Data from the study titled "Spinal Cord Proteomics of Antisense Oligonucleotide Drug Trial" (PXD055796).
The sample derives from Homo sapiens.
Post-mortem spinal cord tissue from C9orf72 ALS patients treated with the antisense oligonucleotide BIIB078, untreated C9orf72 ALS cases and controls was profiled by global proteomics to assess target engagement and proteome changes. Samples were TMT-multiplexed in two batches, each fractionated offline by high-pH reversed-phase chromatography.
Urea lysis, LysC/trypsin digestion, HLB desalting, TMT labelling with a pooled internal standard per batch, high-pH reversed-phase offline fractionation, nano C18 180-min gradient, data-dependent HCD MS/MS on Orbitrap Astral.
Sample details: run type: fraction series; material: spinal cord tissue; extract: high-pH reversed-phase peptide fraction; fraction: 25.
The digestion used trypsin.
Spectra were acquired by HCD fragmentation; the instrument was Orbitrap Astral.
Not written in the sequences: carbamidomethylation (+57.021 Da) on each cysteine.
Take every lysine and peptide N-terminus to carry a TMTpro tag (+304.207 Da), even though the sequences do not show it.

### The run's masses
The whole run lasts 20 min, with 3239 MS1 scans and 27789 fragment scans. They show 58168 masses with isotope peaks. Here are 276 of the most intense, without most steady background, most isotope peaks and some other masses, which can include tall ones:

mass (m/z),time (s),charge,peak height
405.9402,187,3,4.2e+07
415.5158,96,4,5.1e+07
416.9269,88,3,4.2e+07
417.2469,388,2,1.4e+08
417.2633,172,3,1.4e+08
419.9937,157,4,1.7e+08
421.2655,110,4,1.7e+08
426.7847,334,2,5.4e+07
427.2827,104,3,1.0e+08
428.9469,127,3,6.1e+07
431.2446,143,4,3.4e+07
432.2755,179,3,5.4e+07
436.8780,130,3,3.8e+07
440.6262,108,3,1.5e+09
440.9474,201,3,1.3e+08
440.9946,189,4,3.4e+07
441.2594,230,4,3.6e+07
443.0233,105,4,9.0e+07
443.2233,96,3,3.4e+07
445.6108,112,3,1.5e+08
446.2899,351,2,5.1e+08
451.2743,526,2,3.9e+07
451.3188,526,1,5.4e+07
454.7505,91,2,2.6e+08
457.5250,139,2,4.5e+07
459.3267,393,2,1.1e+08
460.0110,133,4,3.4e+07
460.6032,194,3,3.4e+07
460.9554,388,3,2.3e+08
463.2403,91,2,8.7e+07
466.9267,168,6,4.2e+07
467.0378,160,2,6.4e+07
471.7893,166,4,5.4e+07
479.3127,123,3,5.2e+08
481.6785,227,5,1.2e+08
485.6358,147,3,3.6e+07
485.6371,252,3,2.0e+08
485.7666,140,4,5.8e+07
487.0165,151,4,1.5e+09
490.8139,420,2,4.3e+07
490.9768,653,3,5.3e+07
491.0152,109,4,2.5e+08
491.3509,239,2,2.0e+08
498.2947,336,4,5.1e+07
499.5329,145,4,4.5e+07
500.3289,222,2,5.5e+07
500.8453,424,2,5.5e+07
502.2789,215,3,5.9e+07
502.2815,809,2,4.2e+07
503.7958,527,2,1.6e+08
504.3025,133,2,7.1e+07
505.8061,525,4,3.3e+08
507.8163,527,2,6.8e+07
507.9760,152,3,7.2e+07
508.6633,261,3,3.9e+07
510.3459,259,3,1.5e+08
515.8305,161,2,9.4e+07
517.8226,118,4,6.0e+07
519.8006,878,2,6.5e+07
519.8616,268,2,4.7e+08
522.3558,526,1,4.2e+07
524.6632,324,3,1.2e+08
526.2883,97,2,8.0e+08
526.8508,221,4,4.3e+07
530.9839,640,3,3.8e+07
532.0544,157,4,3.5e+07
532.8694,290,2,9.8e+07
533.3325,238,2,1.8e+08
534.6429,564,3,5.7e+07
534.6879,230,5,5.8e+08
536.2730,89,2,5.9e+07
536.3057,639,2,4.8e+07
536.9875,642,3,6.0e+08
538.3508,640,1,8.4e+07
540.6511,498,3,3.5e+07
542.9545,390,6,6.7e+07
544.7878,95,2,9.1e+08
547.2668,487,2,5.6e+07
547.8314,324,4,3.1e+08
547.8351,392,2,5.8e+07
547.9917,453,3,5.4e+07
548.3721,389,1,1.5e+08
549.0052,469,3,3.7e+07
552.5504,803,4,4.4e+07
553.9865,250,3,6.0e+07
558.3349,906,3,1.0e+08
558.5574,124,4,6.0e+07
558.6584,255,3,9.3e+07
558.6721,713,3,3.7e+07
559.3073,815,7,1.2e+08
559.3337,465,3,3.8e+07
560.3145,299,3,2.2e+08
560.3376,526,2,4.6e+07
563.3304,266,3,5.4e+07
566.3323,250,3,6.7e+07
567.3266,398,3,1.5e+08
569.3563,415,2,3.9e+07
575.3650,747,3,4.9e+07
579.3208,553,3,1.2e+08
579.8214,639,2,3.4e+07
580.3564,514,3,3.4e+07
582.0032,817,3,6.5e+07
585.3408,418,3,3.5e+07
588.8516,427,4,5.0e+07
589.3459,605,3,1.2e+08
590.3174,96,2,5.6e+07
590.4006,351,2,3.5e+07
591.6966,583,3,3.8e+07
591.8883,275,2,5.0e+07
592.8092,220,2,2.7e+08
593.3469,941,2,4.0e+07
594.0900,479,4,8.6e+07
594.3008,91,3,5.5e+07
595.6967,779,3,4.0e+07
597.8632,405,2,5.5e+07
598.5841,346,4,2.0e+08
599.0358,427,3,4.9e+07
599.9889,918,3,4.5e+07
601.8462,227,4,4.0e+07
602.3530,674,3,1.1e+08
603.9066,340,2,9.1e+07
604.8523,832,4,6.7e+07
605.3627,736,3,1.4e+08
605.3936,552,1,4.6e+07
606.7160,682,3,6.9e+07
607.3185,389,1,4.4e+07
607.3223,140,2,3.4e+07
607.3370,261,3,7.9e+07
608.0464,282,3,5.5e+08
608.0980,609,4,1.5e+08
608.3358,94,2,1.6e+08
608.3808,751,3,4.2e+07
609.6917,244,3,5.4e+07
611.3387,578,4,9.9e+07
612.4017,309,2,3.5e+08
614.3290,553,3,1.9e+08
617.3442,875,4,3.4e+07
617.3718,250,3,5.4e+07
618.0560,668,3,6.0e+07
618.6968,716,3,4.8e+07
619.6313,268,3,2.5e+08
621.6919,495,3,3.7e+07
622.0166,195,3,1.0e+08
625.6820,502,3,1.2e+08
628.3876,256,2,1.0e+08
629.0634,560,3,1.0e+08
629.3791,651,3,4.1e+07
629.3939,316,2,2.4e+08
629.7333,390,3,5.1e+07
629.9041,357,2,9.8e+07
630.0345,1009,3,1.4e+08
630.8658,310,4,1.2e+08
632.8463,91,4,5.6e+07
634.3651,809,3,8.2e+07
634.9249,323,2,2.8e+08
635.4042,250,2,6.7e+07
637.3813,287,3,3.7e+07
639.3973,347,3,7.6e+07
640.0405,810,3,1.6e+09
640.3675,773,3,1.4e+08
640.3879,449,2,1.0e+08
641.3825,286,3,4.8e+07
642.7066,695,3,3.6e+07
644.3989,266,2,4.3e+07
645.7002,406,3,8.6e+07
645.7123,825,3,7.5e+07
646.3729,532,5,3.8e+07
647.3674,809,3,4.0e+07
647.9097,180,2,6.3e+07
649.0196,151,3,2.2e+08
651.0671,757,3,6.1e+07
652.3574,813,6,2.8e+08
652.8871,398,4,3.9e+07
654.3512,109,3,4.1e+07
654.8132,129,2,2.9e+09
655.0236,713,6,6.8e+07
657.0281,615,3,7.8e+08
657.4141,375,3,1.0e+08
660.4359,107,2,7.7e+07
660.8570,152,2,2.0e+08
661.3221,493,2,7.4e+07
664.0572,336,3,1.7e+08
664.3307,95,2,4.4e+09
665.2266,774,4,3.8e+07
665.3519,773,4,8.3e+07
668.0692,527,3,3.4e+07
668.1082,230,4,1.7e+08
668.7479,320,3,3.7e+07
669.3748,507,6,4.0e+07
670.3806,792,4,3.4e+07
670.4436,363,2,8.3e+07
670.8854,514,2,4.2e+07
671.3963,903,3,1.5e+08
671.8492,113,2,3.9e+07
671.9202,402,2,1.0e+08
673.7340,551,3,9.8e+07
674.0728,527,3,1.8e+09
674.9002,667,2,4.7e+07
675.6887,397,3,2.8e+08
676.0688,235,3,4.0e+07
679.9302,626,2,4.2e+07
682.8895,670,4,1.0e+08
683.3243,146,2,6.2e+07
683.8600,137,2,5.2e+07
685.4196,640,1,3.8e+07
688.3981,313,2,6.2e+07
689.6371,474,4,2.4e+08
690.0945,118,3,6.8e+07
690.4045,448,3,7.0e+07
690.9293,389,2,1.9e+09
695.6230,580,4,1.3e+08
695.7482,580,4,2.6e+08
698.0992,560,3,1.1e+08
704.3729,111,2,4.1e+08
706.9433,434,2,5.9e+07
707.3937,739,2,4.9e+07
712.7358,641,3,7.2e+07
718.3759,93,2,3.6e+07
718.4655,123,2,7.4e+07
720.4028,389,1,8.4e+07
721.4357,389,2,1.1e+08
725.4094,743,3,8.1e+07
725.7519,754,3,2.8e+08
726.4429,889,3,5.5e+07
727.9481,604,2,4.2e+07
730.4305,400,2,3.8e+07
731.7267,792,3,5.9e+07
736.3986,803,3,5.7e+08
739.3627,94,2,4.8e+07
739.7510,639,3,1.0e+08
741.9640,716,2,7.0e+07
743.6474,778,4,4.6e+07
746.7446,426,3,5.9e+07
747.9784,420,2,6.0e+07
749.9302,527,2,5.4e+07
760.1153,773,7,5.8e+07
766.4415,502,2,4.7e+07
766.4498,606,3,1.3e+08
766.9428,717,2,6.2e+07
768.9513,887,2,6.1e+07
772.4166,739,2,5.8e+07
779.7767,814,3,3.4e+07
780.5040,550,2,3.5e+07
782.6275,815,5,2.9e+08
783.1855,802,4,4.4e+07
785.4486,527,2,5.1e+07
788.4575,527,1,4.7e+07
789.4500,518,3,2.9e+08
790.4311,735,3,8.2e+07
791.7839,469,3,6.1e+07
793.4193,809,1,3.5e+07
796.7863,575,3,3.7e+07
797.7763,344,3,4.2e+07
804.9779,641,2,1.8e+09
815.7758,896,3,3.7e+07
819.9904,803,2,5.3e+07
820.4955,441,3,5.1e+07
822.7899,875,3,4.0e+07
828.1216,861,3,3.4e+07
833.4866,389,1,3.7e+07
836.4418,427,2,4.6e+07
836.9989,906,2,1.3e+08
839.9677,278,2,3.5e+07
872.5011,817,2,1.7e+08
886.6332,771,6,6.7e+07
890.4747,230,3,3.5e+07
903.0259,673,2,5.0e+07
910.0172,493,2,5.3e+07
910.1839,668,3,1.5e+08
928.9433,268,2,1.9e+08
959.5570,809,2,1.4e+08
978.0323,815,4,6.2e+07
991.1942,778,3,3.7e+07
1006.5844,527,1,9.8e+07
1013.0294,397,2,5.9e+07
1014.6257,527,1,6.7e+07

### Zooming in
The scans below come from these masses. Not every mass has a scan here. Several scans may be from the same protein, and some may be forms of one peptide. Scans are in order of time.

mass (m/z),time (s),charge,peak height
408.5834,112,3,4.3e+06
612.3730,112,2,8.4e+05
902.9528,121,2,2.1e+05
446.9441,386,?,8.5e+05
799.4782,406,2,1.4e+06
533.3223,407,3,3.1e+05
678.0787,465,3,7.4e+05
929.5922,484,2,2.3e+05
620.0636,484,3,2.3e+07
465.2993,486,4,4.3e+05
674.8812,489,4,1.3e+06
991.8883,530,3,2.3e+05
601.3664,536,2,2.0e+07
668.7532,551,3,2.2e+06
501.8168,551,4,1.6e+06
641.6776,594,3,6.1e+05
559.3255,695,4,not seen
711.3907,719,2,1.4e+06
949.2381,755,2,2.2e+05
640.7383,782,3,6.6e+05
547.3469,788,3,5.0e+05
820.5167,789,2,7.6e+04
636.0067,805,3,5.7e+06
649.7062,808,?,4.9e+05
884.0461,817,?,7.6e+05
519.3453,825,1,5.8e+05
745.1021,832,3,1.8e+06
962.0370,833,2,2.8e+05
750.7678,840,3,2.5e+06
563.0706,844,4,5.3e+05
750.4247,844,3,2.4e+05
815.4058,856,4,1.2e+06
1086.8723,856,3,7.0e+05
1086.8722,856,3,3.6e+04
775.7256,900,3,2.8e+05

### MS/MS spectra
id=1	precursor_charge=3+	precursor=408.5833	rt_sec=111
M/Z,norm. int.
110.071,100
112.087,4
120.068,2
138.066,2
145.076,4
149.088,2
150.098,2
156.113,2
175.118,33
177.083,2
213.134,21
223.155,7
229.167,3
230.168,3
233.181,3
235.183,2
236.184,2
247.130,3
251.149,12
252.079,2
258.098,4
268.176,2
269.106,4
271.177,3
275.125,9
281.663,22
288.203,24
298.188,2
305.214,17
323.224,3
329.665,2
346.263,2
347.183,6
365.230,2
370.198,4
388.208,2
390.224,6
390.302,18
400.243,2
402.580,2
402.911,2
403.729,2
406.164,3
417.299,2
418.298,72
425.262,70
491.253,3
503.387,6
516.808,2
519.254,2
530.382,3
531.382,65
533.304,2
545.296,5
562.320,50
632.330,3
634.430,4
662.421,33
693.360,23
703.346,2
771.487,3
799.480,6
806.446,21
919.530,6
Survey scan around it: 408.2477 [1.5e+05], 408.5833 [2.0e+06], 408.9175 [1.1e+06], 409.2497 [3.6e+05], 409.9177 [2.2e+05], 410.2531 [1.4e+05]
Assignments: imm. H = 110.071 | b1 = 418.298 | y3 = 425.262 | b2 = 531.382 | y4 = 562.320 | y1 = 175.118 | b3 = 662.421 | y2 = 288.203 | y5 = 693.360 | y4++ = 281.663 | y3++ = 213.134 | y6 = 806.446 | a1 = 390.302 | intact tag = 305.214 | HI internal = 251.149 | HH internal = 275.125 | HI-CO internal = 223.155 | b4 = 799.480 | a2 = 503.387 | y5++ = 347.183 | y4-NH3 = 545.296 | MH internal = 269.106 | a3 = 634.430 | imm. R-NH3 = 112.087 | HH-CO internal = 247.130 | y2-NH3 = 271.177 | a4 = 771.487 | MHH internal = 406.164 | HHI internal = 388.208 | b4++ = 400.243 | y6++ = 403.729 | precursor-NH3+++ = 402.911 | precursor-H2O+++ = 402.580
Best match: LLMHHIR, 0.99
Protein: Dynamin-1-like protein (DNM1L, O00429)

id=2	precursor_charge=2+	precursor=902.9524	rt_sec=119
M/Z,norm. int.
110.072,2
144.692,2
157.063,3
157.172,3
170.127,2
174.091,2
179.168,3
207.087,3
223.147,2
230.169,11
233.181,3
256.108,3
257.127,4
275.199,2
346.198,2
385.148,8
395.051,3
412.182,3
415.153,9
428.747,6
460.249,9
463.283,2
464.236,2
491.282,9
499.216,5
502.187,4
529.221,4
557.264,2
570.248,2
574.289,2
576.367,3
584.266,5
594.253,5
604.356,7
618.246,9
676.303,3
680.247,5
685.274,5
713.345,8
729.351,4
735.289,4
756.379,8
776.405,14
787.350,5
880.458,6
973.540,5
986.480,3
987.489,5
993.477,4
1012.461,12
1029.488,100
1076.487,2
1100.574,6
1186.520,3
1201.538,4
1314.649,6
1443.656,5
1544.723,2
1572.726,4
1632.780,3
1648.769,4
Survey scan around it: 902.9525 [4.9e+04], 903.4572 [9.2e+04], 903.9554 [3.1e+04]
Assignments: y9 = 1029.488 | b5 = 776.405 | y9-NH3 = 1012.461 | y4 = 460.249 | b2 = 491.282 | b3 = 604.356 | y13 = 1443.656 | y7-NH3 = 787.350 | y11 = 1201.538 | a3 = 576.367 | a2 = 463.283 | y5-NH3 = 557.264 | PQTEN internal = 570.248 | y5 = 574.289
Best match: GEIGDPQTENPSTR, 0.90
Protein: Rho GTPase-activating protein 21 (ARHGAP21, Q5T5U3)

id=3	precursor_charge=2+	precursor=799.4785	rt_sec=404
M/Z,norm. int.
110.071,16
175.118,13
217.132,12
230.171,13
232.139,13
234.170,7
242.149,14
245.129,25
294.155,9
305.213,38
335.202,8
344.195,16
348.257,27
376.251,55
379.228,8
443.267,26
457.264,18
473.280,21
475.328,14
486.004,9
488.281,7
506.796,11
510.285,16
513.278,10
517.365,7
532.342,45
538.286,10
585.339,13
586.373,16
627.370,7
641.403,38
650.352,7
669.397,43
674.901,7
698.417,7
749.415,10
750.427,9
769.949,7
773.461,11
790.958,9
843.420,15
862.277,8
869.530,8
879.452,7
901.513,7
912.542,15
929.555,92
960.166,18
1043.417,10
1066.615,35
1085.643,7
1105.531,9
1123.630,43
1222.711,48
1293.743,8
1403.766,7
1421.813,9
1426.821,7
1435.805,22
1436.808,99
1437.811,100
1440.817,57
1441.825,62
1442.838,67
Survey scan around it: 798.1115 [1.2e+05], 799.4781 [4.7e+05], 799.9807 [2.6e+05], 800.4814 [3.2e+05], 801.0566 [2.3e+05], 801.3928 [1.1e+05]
Assignments: y8 = 929.555 | b1 = 376.251 | y11 = 1222.711 | b3 = 532.342 | y10 = 1123.630 | b4 = 669.397 | a4 = 641.403 | intact tag = 305.213 | y9 = 1066.615 | a1 = 348.257 | y4 = 473.280 | b6++ = 457.264 | y5 = 586.373 | imm. H = 110.071 | PFV internal = 344.195 | y8-NH3 = 912.542 | b2 = 475.328 | y2 = 232.139 | PFVIQ internal = 585.339 | y1 = 175.118 | b7++ = 506.796 | precursor-NH3++ = 790.958 | VGH internal = 294.155 | b9++ = 627.370 | b10-H2O++ = 674.901
Best match: AVGHPFVIQLGR, 0.99
Protein: Exportin-1 (XPO1, O14980)

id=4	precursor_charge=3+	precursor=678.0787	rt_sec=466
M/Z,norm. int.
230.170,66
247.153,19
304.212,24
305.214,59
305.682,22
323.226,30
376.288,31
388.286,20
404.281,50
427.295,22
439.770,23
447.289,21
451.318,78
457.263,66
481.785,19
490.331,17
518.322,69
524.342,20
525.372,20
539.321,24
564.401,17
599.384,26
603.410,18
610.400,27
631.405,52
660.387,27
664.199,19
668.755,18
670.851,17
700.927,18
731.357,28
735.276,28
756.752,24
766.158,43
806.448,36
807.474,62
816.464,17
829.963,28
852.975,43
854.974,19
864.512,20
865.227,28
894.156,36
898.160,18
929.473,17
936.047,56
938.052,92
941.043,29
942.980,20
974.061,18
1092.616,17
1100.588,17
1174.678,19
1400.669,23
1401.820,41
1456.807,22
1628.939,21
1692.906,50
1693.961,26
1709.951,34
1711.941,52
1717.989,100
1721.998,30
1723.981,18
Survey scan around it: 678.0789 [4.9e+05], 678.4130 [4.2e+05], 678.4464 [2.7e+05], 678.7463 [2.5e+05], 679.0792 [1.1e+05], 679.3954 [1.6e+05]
Assignments: y1 = 451.318 | b2 = 518.322 | y4 = 807.474 | intact tag = 305.214 | b3 = 631.405 | b1 = 404.281 | y9 = 1401.820 | a1 = 376.288 | y11 = 1628.939 | a3 = 603.410 | a2 = 490.331 | y6 = 1092.616
Best match: VNLPIVERPVCK, 0.90; else VNLPLVERPVCK, 0.10
I/L variants: identical fragment masses.
Protein: Prothrombin (F2, P00734)

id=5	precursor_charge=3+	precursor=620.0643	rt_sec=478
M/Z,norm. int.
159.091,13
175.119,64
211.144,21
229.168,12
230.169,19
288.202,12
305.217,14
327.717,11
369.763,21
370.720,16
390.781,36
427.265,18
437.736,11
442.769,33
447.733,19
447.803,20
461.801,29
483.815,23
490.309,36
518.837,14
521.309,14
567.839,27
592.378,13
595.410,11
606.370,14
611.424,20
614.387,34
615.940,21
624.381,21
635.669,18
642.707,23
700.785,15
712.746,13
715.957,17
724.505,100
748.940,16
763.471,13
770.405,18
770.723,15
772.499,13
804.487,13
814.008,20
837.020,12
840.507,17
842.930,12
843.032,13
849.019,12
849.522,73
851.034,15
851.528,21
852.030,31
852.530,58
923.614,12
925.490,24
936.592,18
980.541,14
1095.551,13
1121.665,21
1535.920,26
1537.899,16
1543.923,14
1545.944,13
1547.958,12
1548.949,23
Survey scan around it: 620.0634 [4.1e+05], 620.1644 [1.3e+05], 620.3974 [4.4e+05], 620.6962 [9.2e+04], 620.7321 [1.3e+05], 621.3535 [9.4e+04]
Assignments: y6 = 724.505 | y1 = 175.119 | precursor-NH3+++ = 614.387 | b3++ = 461.801 | b5++ = 567.839 | y10 = 1121.665 | b6++ = 624.381 | y5 = 611.424 | y8 = 936.592 | y2 = 288.202
Best match: KANPDLPILIR, 0.98
Protein: NADH dehydrogenase [ubiquinone] 1 alpha subcomplex subunit 2 (NDUFA2, O43678)

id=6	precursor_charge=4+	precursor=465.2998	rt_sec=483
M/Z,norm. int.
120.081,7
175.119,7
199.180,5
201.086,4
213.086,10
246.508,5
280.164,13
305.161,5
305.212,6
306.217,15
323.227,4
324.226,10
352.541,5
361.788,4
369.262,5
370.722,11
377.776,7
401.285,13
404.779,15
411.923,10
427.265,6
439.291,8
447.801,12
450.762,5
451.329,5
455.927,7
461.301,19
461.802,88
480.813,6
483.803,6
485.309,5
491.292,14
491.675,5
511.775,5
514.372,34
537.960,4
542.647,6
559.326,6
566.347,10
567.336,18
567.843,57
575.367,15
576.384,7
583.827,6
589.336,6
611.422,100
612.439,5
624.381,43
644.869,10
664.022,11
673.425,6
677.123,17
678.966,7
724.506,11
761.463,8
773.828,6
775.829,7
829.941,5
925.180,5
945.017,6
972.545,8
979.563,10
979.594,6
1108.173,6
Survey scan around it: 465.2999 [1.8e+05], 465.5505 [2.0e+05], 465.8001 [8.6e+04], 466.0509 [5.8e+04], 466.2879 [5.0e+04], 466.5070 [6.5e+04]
Same neutral mass as scan 5, in a different charge state and at about the same time. Shared peaks include scan 5's b3++, b5++, b6++, y1, y5 and y6.
Assignments: y5 = 611.422 | b3++ = 461.802 | b5++ = 567.843 | b6++ = 624.381 | y4 = 514.372 | b2++ = 404.779 | y5++ = 306.217 | y3 = 401.285 | y6 = 724.506 | LPI internal = 324.226 | PD internal = 213.086 | y1 = 175.119 | b5-NH3++ = 559.326 | intact tag = 305.212 | b1++ = 369.262
Best match: KANPDLPILIR, 0.99
Protein: NADH dehydrogenase [ubiquinone] 1 alpha subcomplex subunit 2 (NDUFA2, O43678)

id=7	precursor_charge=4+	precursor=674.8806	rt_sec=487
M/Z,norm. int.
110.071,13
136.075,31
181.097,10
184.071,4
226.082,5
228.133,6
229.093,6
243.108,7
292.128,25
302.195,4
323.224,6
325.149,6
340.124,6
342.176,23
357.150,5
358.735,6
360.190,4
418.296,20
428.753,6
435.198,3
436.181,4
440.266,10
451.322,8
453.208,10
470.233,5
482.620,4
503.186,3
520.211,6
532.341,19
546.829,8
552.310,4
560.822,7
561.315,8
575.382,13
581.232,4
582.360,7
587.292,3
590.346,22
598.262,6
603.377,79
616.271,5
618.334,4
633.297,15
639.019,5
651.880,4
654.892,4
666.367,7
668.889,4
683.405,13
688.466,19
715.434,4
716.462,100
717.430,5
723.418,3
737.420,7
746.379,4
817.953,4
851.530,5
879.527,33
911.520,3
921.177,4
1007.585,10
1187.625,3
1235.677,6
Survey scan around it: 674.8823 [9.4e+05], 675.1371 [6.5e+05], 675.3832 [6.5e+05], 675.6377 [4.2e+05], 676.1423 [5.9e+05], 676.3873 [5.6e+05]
Assignments: b6 = 879.527 | imm. Y = 136.075 | b1 = 418.296 | b3 = 532.341 | y1 = 451.322 | a6 = 851.530
Best match: LGGYLAEEQATPENPTIRK selected as M+1, 0.30
Protein: DnaJ homolog subfamily C member 13 (DNAJC13, O75165), if the peptide is right

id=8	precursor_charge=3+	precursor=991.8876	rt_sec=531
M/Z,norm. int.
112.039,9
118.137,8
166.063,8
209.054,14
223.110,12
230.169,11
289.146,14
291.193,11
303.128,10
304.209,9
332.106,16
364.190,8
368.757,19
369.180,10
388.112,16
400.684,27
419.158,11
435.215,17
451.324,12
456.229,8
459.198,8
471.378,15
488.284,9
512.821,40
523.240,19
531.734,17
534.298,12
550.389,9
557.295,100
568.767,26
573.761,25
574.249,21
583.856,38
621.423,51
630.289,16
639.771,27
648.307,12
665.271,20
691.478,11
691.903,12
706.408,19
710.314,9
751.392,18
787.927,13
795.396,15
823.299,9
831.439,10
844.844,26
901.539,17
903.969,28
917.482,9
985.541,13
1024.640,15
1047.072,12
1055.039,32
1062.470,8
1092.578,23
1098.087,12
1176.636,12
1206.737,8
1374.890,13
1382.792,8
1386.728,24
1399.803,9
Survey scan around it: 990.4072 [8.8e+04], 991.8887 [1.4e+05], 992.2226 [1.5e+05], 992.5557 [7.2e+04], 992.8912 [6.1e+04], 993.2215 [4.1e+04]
Assignments: y3 = 621.423 | b4++ = 512.821 | b13-H2O++ = 1055.039 | b10-H2O++ = 903.969 | b7++ = 706.408 | b4 = 1024.640 | b8++ = 787.927 | y1 = 451.324 | y10-NH3++ = 691.903 | SNT internal = 303.128 | b9++ = 831.439 | y2 = 550.389 | y10 = 1399.803 | y10-NH3 = 1382.792
Best match: KGTEICNYSYSNTILAVK, 0.90
Protein: WD repeat domain phosphoinositide-interacting protein 2 (WIPI2, Q9Y4P8)

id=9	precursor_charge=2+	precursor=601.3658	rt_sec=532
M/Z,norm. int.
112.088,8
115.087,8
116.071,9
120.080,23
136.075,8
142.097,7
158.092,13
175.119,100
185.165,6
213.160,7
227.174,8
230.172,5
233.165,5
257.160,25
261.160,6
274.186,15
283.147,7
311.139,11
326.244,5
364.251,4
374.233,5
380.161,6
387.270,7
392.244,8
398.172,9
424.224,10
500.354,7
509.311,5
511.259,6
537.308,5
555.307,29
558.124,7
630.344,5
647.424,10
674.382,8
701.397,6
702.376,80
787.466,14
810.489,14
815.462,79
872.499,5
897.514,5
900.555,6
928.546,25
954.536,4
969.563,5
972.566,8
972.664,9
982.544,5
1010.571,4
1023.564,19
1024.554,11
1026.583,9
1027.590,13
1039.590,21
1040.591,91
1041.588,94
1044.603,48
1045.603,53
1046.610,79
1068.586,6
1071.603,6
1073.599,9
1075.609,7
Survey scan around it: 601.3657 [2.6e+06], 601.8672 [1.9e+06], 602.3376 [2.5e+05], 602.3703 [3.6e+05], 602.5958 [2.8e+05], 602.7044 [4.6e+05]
Assignments: y1 = 175.119 | b3 = 702.376 | b4 = 815.462 | b2 = 555.307 | y2-NH3 = 257.160 | b5 = 928.546 | imm. F = 120.080 | y2 = 274.186 | a4 = 787.466 | y6 = 810.489 | y1-NH3 = 158.092 | YF internal = 311.139 | y5 = 647.424 | YFL internal = 424.224 | imm. R-NH3 = 112.088 | a3 = 674.382 | imm. Y = 136.075 | b1 = 392.244 | LI internal = 227.174 | IV internal = 213.160 | y4 = 500.354 | y3 = 387.270 | IV-CO internal = 185.165 | a5 = 900.555 | FL internal = 261.160 | YFLI internal = 537.308 | FL-CO internal = 233.165 | LIV internal = 326.244 | a1 = 364.251
Best match: SYFLIVR, 0.99
Protein: Dynamin-1-like protein (DNM1L, O00429)

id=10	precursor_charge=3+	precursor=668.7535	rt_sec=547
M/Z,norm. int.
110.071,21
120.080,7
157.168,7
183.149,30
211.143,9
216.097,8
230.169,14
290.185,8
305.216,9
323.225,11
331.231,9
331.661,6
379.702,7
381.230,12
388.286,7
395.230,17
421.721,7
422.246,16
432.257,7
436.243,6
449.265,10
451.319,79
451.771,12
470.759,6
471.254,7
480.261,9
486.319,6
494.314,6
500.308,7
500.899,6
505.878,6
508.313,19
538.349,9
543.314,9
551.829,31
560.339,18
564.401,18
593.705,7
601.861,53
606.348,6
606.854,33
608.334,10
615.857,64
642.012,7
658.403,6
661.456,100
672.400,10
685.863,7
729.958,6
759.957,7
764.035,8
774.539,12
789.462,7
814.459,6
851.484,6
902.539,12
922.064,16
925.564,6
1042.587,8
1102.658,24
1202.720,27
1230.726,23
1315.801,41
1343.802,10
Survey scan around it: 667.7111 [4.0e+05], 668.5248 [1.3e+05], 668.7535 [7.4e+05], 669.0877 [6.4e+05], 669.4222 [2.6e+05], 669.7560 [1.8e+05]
Assignments: y3 = 661.456 | y1 = 451.319 | b8++ = 615.857 | a9 = 1315.801 | b8-H2O++ = 606.854 | b7++ = 551.829 | LP-CO internal = 183.149 | b7 = 1102.658 | b6++ = 508.313 | y2 = 564.401 | b4++ = 395.230 | y4 = 774.539 | b5 = 902.539 | b5++ = 451.771 | b9 = 1343.802 | b9++ = 672.400 | intact tag = 305.216 | LP internal = 211.143 | y3++ = 331.231 | b7-NH3++ = 543.314 | SQ internal = 216.097 | b4 = 789.462 | y6-H2O++ = 486.319
Best match: RAQEILSQLPIK, 0.99
Protein: Glutaredoxin-1 (GLRX, P35754)

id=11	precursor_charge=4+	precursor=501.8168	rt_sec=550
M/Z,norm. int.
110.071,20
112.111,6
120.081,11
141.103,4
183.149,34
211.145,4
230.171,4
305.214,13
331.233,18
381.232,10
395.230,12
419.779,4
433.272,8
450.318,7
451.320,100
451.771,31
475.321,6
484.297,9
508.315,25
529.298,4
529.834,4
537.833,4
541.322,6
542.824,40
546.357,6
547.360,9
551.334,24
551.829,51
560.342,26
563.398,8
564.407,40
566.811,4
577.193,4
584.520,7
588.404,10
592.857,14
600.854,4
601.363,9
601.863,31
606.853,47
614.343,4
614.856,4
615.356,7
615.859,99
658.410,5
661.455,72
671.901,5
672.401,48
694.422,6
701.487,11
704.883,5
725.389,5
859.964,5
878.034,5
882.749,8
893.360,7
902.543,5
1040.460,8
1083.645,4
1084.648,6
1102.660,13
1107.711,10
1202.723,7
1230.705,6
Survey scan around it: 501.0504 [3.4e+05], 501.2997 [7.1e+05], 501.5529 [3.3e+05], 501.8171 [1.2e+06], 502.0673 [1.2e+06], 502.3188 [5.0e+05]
Same neutral mass as scan 10, at another charge and at about the same time. Recurring here: scan 10's b7, b7++, b8++, b9++, y1, y2, y3 and y3++.
Assignments: y1 = 451.320 | b8++ = 615.859 | y3 = 661.455 | b7++ = 551.829 | b9++ = 672.401 | b8-H2O++ = 606.853 | b7-H2O++ = 542.824 | y2 = 564.407 | LP-CO internal = 183.149 | b5++ = 451.771 | b6++ = 508.315 | y3++ = 331.233 | intact tag = 305.214 | b7 = 1102.660 | b4++ = 395.230 | a8 = 1202.723 | b7-H2O = 1084.648 | b8 = 1230.705 | b5 = 902.543 | LP internal = 211.145
Best match: RAQEILSQLPIK, 0.99
Protein: Glutaredoxin-1 (GLRX, P35754)

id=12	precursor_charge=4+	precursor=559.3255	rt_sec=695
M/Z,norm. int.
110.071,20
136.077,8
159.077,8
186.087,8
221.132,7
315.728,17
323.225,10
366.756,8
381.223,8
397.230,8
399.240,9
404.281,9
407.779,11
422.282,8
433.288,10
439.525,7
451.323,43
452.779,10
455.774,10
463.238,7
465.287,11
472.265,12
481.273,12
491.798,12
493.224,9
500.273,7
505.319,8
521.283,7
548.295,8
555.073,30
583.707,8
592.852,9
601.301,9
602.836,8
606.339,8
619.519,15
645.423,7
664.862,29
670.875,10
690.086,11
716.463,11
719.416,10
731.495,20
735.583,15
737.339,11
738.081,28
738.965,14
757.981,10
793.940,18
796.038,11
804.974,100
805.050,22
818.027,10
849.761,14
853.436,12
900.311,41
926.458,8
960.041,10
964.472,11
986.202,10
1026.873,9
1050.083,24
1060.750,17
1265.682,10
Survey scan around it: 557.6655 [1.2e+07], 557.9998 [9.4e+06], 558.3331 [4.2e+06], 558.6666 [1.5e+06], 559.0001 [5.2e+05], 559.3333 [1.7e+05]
Assignments: y1 = 451.323 | precursor-NH3++++ = 555.073 | imm. H = 110.071 | y5-H2O++ = 472.265 | y5++ = 481.273 | b4 = 716.463 | y3 = 719.416 | y8++ = 602.836 | y14+++ = 606.339 | b3 = 645.423
Best match: IVQALSNSVGEIHMK, 0.99
Protein: Amyloid-beta A4 precursor protein-binding family A member 2 (APBA2, Q99767)

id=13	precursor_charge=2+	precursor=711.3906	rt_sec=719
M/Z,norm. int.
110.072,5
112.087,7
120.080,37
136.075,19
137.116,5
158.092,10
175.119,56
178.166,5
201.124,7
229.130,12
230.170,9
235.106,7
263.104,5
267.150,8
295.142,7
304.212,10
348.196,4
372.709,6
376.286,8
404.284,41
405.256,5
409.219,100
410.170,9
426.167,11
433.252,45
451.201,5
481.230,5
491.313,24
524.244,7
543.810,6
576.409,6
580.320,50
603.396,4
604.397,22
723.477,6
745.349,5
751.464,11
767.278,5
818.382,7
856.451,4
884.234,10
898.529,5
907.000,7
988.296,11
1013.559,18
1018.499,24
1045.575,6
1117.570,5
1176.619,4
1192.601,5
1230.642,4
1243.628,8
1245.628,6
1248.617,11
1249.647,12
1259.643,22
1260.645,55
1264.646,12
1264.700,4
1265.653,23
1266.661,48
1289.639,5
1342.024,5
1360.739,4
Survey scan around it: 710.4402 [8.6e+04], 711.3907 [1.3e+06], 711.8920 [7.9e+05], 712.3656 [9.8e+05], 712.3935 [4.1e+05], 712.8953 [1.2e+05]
Assignments: y3 = 409.219 | y1 = 175.119 | b1 = 404.284 | imm. F = 120.080 | y8 = 1018.499 | b2 = 491.313 | b3 = 604.397 | imm. Y = 136.075 | b6 = 1013.559 | y2-NH3 = 229.130 | FDY internal = 426.167 | b4 = 751.464 | y1-NH3 = 158.092 | FFD internal = 410.170 | FF-CO internal = 267.150 | a1 = 376.286 | imm. R-NH3 = 112.087 | y6 = 818.382 | FF internal = 295.142 | SI internal = 201.124 | y4 = 524.244 | YA internal = 235.106 | a3 = 576.409 | b5 = 898.529 | FD internal = 263.104 | b7 = 1176.619
Best match: VSIFFDYAR, 0.99
Protein: V-type proton ATPase subunit H (ATP6V1H, Q9UI12)

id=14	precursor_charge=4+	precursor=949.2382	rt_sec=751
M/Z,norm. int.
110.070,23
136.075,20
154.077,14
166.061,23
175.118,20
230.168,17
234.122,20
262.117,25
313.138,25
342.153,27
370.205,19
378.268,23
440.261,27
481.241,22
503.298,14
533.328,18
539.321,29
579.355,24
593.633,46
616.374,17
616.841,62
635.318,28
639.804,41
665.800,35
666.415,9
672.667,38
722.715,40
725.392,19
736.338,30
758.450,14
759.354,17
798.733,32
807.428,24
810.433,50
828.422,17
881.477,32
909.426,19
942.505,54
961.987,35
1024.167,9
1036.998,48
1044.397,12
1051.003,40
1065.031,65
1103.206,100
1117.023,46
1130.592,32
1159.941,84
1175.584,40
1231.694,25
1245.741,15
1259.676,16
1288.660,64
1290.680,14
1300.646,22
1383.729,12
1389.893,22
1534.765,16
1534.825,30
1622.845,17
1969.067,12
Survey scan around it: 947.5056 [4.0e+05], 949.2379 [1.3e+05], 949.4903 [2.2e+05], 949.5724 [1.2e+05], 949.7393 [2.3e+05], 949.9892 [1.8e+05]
Assignments: y12 = 1288.660 | y11 = 1175.584 | b10++ = 961.987 | b5 = 1231.694 | imm. H = 110.070 | y1 = 175.118 | imm. Y = 136.075 | y6 = 616.374 | y5 = 503.298 | y13-H2O = 1383.729 | y18 = 1969.067
Best match: SKDYEFM[+15.9949]WNPHLGYILTCPSNLGTGLR, 0.90
Protein: Creatine kinase B-type (CKB, P12277)

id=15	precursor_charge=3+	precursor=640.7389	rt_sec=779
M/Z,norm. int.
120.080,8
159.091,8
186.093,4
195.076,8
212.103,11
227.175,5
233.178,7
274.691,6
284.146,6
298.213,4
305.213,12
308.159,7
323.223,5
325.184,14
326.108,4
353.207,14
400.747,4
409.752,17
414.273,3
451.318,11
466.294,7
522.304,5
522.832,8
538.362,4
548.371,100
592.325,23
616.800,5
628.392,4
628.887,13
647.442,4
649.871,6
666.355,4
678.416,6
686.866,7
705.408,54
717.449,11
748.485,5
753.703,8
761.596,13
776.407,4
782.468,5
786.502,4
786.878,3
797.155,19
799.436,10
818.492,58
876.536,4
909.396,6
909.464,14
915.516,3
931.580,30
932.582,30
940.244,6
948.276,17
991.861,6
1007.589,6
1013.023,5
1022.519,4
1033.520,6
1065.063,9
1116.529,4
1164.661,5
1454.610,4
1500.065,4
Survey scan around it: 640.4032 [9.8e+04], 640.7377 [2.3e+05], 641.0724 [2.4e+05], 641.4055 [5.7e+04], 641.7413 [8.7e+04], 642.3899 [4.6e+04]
Assignments: y2 = 548.371 | b5 = 818.492 | b4 = 705.408 | b6 iso1 = 932.582 | b6 = 931.580 | b3 = 592.325 | intact tag = 305.213 | y1 = 451.318 | y2++ = 274.691 | y4 = 748.485 | LI internal = 227.175 | y5 = 876.536 | y3 = 647.442 | ALI internal = 298.213
Best match: ESALILLQTVPK, 0.99
Protein: Proton-coupled zinc antiporter SLC30A1 (SLC30A1, Q9Y6M5)

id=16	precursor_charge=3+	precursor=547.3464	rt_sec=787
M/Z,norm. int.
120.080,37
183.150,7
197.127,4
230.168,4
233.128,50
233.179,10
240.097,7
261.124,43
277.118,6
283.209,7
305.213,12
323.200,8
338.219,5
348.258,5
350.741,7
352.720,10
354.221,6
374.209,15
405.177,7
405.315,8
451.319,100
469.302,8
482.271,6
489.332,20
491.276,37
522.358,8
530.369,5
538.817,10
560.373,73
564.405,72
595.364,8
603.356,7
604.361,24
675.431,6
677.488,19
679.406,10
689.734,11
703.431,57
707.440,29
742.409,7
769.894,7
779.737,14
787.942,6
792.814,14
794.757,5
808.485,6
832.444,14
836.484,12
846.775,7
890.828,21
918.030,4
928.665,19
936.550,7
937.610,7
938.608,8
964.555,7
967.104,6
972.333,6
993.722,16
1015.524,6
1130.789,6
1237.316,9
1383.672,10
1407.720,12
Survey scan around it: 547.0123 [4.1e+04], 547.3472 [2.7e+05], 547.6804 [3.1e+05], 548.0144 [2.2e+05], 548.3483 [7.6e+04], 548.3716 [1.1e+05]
Assignments: y1 = 451.319 | y2 = 564.405 | b4 = 703.431 | b2 = 491.276 | b3 = 604.361 | y3 = 677.488 | PYL internal = 374.209 | intact tag = 305.213 | y5 iso1 = 938.608 | y5++ = 469.302 | y5 = 937.610 | a4 = 675.431 | a1 = 348.258
Best match: ADLVPYLLK, 0.99
Protein: DnaJ homolog subfamily C member 13 (DNAJC13, O75165)

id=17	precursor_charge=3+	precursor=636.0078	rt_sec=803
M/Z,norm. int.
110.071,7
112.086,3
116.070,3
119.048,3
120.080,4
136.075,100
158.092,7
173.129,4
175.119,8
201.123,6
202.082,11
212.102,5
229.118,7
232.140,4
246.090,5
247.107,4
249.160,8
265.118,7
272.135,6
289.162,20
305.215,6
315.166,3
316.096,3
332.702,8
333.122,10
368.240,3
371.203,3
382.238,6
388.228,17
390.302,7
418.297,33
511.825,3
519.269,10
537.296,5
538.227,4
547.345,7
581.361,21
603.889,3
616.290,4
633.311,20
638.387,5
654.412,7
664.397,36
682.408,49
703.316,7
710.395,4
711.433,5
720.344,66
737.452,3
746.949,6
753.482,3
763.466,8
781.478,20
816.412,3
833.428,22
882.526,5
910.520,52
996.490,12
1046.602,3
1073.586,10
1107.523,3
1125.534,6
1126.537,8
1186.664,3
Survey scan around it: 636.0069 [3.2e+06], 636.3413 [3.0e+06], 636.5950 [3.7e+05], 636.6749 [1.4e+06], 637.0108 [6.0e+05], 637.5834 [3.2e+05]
Assignments: imm. Y = 136.075 | y7 = 720.344 | b5 = 910.520 | b3 = 682.408 | b3-H2O = 664.397 | b1 = 418.297 | y8 = 833.428 | b2 = 581.361 | y3 = 289.162 | y6 = 633.311 | b4 = 781.478 | y4 = 388.228 | y9 = 996.490 | SN internal = 202.082 | y5 = 519.269 | SNM internal = 333.122 | b6 = 1073.586 | y1 = 175.119 | y10 iso1 = 1126.537 | b4-H2O = 763.466 | YT internal = 265.118 | a1 = 390.302 | y1-NH3 = 158.092 | VE internal = 229.118 | a3 = 654.412 | y7-NH3 = 703.316 | y10 = 1125.534 | intact tag = 305.215 | y3-NH3 = 272.135 | TV internal = 201.123 | NM internal = 246.090 | a5 = 882.526 | y6-NH3 = 616.290 | y2 = 232.140 | YT-H2O internal = 247.107 | TV-CO internal = 173.129 | LSN internal = 315.166 | y4-NH3 = 371.203 | y10-H2O = 1107.523 | imm. R-NH3 = 112.086 | a4 = 753.482 | b7 = 1186.664
Best match: LYTVEYLSNMVGGR, 0.99
Protein: Bleomycin hydrolase (BLMH, Q13867)

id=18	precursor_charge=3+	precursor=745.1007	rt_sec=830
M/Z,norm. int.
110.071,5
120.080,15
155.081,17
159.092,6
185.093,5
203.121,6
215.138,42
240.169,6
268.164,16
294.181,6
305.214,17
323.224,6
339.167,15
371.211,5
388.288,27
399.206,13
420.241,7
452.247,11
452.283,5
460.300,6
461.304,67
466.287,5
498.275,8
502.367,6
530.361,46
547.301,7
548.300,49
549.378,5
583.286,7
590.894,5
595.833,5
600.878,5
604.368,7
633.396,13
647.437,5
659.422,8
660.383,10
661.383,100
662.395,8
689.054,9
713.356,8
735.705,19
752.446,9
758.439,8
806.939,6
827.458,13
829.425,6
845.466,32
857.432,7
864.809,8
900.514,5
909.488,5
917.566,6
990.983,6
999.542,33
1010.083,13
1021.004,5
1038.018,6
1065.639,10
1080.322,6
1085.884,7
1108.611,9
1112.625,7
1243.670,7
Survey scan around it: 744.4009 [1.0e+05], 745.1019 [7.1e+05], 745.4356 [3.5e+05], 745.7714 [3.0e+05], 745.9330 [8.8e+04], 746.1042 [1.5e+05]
Assignments: b3 = 661.383 | b2 = 548.300 | PK internal = 530.361 | y2 = 215.138 | b7 = 999.542 | b5 = 845.466 | intact tag = 305.214 | PG internal = 155.081 | PGL internal = 268.164 | imm. F = 120.080 | PSPG internal = 339.167 | b13++ = 1010.083 | PGLM internal = 399.206 | a3 = 633.396 | b5-H2O = 827.458 | PSPGL internal = 452.247 | b4 = 758.439 | PGLMV internal = 498.275 | b8 = 1112.625 | b1 = 420.241 | b9 = 1243.670 | PSPGLM internal = 583.286 | PK-CO internal = 502.367 | y3 = 647.437 | PS internal = 185.093
Best match: DQIPSPGLMVFPKPV, 0.99
Protein: Sodium/potassium-transporting ATPase subunit beta-3 (ATP1B3, P54709)

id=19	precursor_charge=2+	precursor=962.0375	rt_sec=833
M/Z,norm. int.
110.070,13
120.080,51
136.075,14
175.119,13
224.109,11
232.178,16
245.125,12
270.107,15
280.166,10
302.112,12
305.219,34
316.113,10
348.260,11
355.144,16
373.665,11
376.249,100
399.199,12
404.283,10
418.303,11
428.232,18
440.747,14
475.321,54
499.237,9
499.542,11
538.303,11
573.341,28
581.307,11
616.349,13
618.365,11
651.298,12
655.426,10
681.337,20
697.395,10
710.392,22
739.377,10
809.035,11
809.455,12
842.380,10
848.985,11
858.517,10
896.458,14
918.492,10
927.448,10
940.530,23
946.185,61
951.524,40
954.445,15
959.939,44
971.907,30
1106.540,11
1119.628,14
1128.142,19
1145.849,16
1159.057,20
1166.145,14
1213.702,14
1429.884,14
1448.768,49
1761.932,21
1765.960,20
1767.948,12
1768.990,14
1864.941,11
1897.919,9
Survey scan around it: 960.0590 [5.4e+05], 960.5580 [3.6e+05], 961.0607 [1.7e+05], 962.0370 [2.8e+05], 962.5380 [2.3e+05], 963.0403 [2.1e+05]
Assignments: b1 = 376.249 | b2 = 475.321 | y13 = 1448.768 | y9 = 951.524 | PVWDVL internal = 710.392 | imm. Y = 136.075 | y1 = 175.119 | y2-NH3 = 245.125 | y6-NH3 = 651.298 | a1 = 348.260 | y5 = 581.307 | y7 = 739.377
Best match: AVPVWDVLASGYVSR, 0.90
Protein: Epiplakin (EPPK1, P58107)

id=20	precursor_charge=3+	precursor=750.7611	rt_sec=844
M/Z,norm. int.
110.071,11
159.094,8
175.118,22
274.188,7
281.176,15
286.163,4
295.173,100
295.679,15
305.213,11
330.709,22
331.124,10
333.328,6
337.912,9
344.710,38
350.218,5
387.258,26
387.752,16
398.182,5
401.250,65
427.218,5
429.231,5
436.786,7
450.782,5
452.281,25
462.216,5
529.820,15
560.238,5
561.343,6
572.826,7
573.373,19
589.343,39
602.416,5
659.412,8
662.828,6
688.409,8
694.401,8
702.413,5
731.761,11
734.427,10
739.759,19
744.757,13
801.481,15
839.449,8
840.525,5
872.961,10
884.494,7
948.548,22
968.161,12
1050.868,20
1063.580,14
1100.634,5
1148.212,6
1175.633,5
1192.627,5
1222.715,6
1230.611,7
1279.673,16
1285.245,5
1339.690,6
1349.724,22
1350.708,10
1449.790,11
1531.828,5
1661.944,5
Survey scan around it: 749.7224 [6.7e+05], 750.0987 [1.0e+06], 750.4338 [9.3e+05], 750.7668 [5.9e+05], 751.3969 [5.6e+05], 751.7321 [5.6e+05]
Assignments: b2++ = 295.173 | b4++ = 401.250 | b2 = 589.343 | b3++ = 344.710 | b1 = 452.281 | y12 = 1349.724 | y1 = 175.118 | y8 = 948.548 | y5 = 573.373 | b4 = 801.481 | b7++ = 529.820 | y9 = 1063.580 | precursor-NH3+++ = 744.757 | imm. H = 110.071 | intact tag = 305.213 | SQD internal = 331.124 | b3 = 688.409 | y2 = 274.188 | a2 = 561.343 | y6 = 702.413 | ESVL internal = 429.231 | HVL internal = 350.218 | b5++ = 450.782
Best match: FHVLVASQDFVESVLVR selected as M+1, 0.98
Protein: Target of Myb1 membrane trafficking protein (TOM1, O60784)

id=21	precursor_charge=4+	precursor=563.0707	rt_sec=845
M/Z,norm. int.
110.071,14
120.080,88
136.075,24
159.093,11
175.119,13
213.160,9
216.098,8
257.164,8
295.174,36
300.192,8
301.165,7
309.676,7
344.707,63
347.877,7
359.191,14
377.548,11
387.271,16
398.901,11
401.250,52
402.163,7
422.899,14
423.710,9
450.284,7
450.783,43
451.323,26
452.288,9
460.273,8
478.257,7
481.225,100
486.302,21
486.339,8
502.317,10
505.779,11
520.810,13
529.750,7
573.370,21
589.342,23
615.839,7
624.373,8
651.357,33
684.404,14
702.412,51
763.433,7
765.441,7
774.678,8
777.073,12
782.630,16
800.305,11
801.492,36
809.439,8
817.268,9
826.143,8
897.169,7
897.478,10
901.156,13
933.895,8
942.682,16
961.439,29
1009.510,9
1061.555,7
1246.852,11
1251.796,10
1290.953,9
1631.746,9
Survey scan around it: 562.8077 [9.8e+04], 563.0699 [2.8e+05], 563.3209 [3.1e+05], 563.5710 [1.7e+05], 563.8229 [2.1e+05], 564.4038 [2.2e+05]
Assignments: imm. F = 120.080 | b3++ = 344.707 | b4++ = 401.250 | y6 = 702.412 | b5++ = 450.783 | b2++ = 295.174 | b4 = 801.492 | b9++ = 651.357 | b2 = 589.342 | y5 = 573.370 | b6++ = 486.302 | y3 = 387.271 | y6-H2O = 684.404 | imm. H = 110.071 | b7-H2O++ = 520.810 | y1 = 175.119 | VL internal = 213.160 | SVL internal = 300.192 | y4 = 486.339 | SQ internal = 216.098 | ASQD internal = 402.163
Best match: FHVLVASQDFVESVLVR, 0.98
Protein: Target of Myb1 membrane trafficking protein (TOM1, O60784)

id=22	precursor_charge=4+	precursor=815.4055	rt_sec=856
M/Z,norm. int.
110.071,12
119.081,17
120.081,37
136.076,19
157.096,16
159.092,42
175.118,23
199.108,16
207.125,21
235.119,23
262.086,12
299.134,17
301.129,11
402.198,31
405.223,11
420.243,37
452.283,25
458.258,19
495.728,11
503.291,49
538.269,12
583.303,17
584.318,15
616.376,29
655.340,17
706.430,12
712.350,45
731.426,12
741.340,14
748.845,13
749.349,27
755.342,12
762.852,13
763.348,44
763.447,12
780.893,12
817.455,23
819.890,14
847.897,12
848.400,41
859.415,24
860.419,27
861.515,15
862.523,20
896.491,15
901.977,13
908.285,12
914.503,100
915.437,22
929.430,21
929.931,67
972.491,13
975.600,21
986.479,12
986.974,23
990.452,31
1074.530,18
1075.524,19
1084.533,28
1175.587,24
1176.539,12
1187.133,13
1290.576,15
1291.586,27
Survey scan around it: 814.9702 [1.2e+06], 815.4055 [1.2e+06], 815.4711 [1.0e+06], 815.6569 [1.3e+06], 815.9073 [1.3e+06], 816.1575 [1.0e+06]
Compared with scan 14, this peptide measures about 535.33 Da lighter. Recurring here: that scan's y1, y5, y6 and y11.
Assignments: y9 = 914.503 | y5 = 503.291 | b3 = 712.350 | imm. W = 159.092 | b1 = 420.243 | imm. F = 120.081 | b5 = 990.452 | y6 = 616.376 | b15-NH3++ = 1084.533 | b4 = 859.415 | y11 = 1175.587 | y1 = 175.118 | y8 = 817.455 | PH internal = 235.119 | b12++ = 929.430 | PH-CO internal = 207.125 | y10 iso1 = 1075.524 | imm. Y = 136.076 | y10 = 1074.530 | PSN internal = 299.134 | b2 = 583.303 | y9-H2O = 896.491 | b7 = 1290.576 | b9++ = 762.852 | b11++ = 847.897 | b6 = 1176.539 | imm. H = 110.071 | TC internal = 262.086 | PHLG internal = 405.223 | WN internal = 301.129
Best match: DYEFMWNPHLGYILTCPSNLGTGLR, 0.99
Protein: Creatine kinase B-type (CKB, P12277)

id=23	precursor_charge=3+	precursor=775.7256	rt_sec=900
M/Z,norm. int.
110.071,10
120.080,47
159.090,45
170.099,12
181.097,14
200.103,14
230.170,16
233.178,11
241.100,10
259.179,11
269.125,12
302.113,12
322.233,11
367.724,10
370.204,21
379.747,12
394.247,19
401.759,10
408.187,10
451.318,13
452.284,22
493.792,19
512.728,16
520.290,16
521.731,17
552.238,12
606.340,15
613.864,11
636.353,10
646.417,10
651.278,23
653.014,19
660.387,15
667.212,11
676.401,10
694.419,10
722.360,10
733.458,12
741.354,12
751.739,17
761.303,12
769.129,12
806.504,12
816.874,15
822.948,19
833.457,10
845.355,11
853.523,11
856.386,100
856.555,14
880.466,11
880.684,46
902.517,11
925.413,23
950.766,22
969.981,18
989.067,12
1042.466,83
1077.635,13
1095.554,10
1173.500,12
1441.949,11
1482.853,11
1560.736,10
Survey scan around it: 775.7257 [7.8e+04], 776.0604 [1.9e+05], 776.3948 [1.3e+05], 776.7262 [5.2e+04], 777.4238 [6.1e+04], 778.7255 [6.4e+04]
Assignments: b4 = 856.386 | b5 = 1042.466 | imm. F = 120.080 | imm. W = 159.090 | b1 = 452.284 | y1 = 451.318 | b6 = 1173.500 | b3 = 741.354 | y5 = 806.504 | y4-NH3 = 676.401
Best match: FCEDWMQAFLNGAK, 0.99
Protein: Protein Njmu-R1 (C17orf75, Q9HAS0)

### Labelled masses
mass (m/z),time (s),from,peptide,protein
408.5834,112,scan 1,LLMHHIR,DNM1L
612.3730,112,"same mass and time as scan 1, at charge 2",LLMHHIR,DNM1L
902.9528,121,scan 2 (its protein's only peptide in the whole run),GEIGDPQTENPSTR,ARHGAP21 (rests on one peptide)
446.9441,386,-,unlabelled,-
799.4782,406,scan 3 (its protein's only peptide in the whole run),AVGHPFVIQLGR,XPO1 (rests on one peptide)
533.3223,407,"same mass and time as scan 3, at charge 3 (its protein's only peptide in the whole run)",AVGHPFVIQLGR,XPO1 (rests on one peptide)
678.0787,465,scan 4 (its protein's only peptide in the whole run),VNLPIVERPVCK,F2 (rests on one peptide)
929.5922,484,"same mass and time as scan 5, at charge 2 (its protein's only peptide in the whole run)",KANPDLPILIR,NDUFA2 (rests on one peptide)
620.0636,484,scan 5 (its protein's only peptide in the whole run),KANPDLPILIR,NDUFA2 (rests on one peptide)
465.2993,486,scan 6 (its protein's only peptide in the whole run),KANPDLPILIR,NDUFA2 (rests on one peptide)
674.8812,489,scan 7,LGGYLAEEQATPENPTIRK selected as M+1 (only a guess),"DNAJC13, if the peptide is right"
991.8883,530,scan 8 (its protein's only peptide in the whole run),KGTEICNYSYSNTILAVK,WIPI2 (rests on one peptide)
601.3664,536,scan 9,SYFLIVR,DNM1L
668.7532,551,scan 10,RAQEILSQLPIK,GLRX
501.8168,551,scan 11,RAQEILSQLPIK,GLRX
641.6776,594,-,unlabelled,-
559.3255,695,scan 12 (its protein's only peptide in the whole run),IVQALSNSVGEIHMK,APBA2 (rests on one peptide)
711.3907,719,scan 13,VSIFFDYAR,ATP6V1H
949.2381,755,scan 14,SKDYEFM[+15.9949]WNPHLGYILTCPSNLGTGLR,CKB
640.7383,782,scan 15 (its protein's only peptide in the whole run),ESALILLQTVPK,SLC30A1 (rests on one peptide)
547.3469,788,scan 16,ADLVPYLLK,DNAJC13
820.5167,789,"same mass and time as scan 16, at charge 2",ADLVPYLLK,DNAJC13
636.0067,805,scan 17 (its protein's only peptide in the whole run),LYTVEYLSNMVGGR,BLMH (rests on one peptide)
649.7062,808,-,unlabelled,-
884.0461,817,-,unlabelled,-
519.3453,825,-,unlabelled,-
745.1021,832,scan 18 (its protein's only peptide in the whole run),DQIPSPGLMVFPKPV,ATP1B3 (rests on one peptide)
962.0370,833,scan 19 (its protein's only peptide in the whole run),AVPVWDVLASGYVSR,EPPK1 (rests on one peptide)
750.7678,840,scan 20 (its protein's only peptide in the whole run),FHVLVASQDFVESVLVR selected as M+1,TOM1 (rests on one peptide)
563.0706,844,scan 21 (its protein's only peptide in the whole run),FHVLVASQDFVESVLVR,TOM1 (rests on one peptide)
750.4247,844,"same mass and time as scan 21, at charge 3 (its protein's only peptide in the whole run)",FHVLVASQDFVESVLVR,TOM1 (rests on one peptide)
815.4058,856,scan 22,DYEFMWNPHLGYILTCPSNLGTGLR,CKB
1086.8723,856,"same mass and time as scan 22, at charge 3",DYEFMWNPHLGYILTCPSNLGTGLR,CKB
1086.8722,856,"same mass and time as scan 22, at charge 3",DYEFMWNPHLGYILTCPSNLGTGLR,CKB
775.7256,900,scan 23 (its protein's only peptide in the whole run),FCEDWMQAFLNGAK,C17orf75 (rests on one peptide)

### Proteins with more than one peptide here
- Scans 1 and 9: 2 peptides of Dynamin-1-like protein (DNM1L, O00429). These scans cover residues 292-298 and 653-659 of its 736 residues.
- Scans 14 and 22: 2 peptides of Creatine kinase B-type (CKB, P12277). These scans cover residues 266-292 of its 381 residues.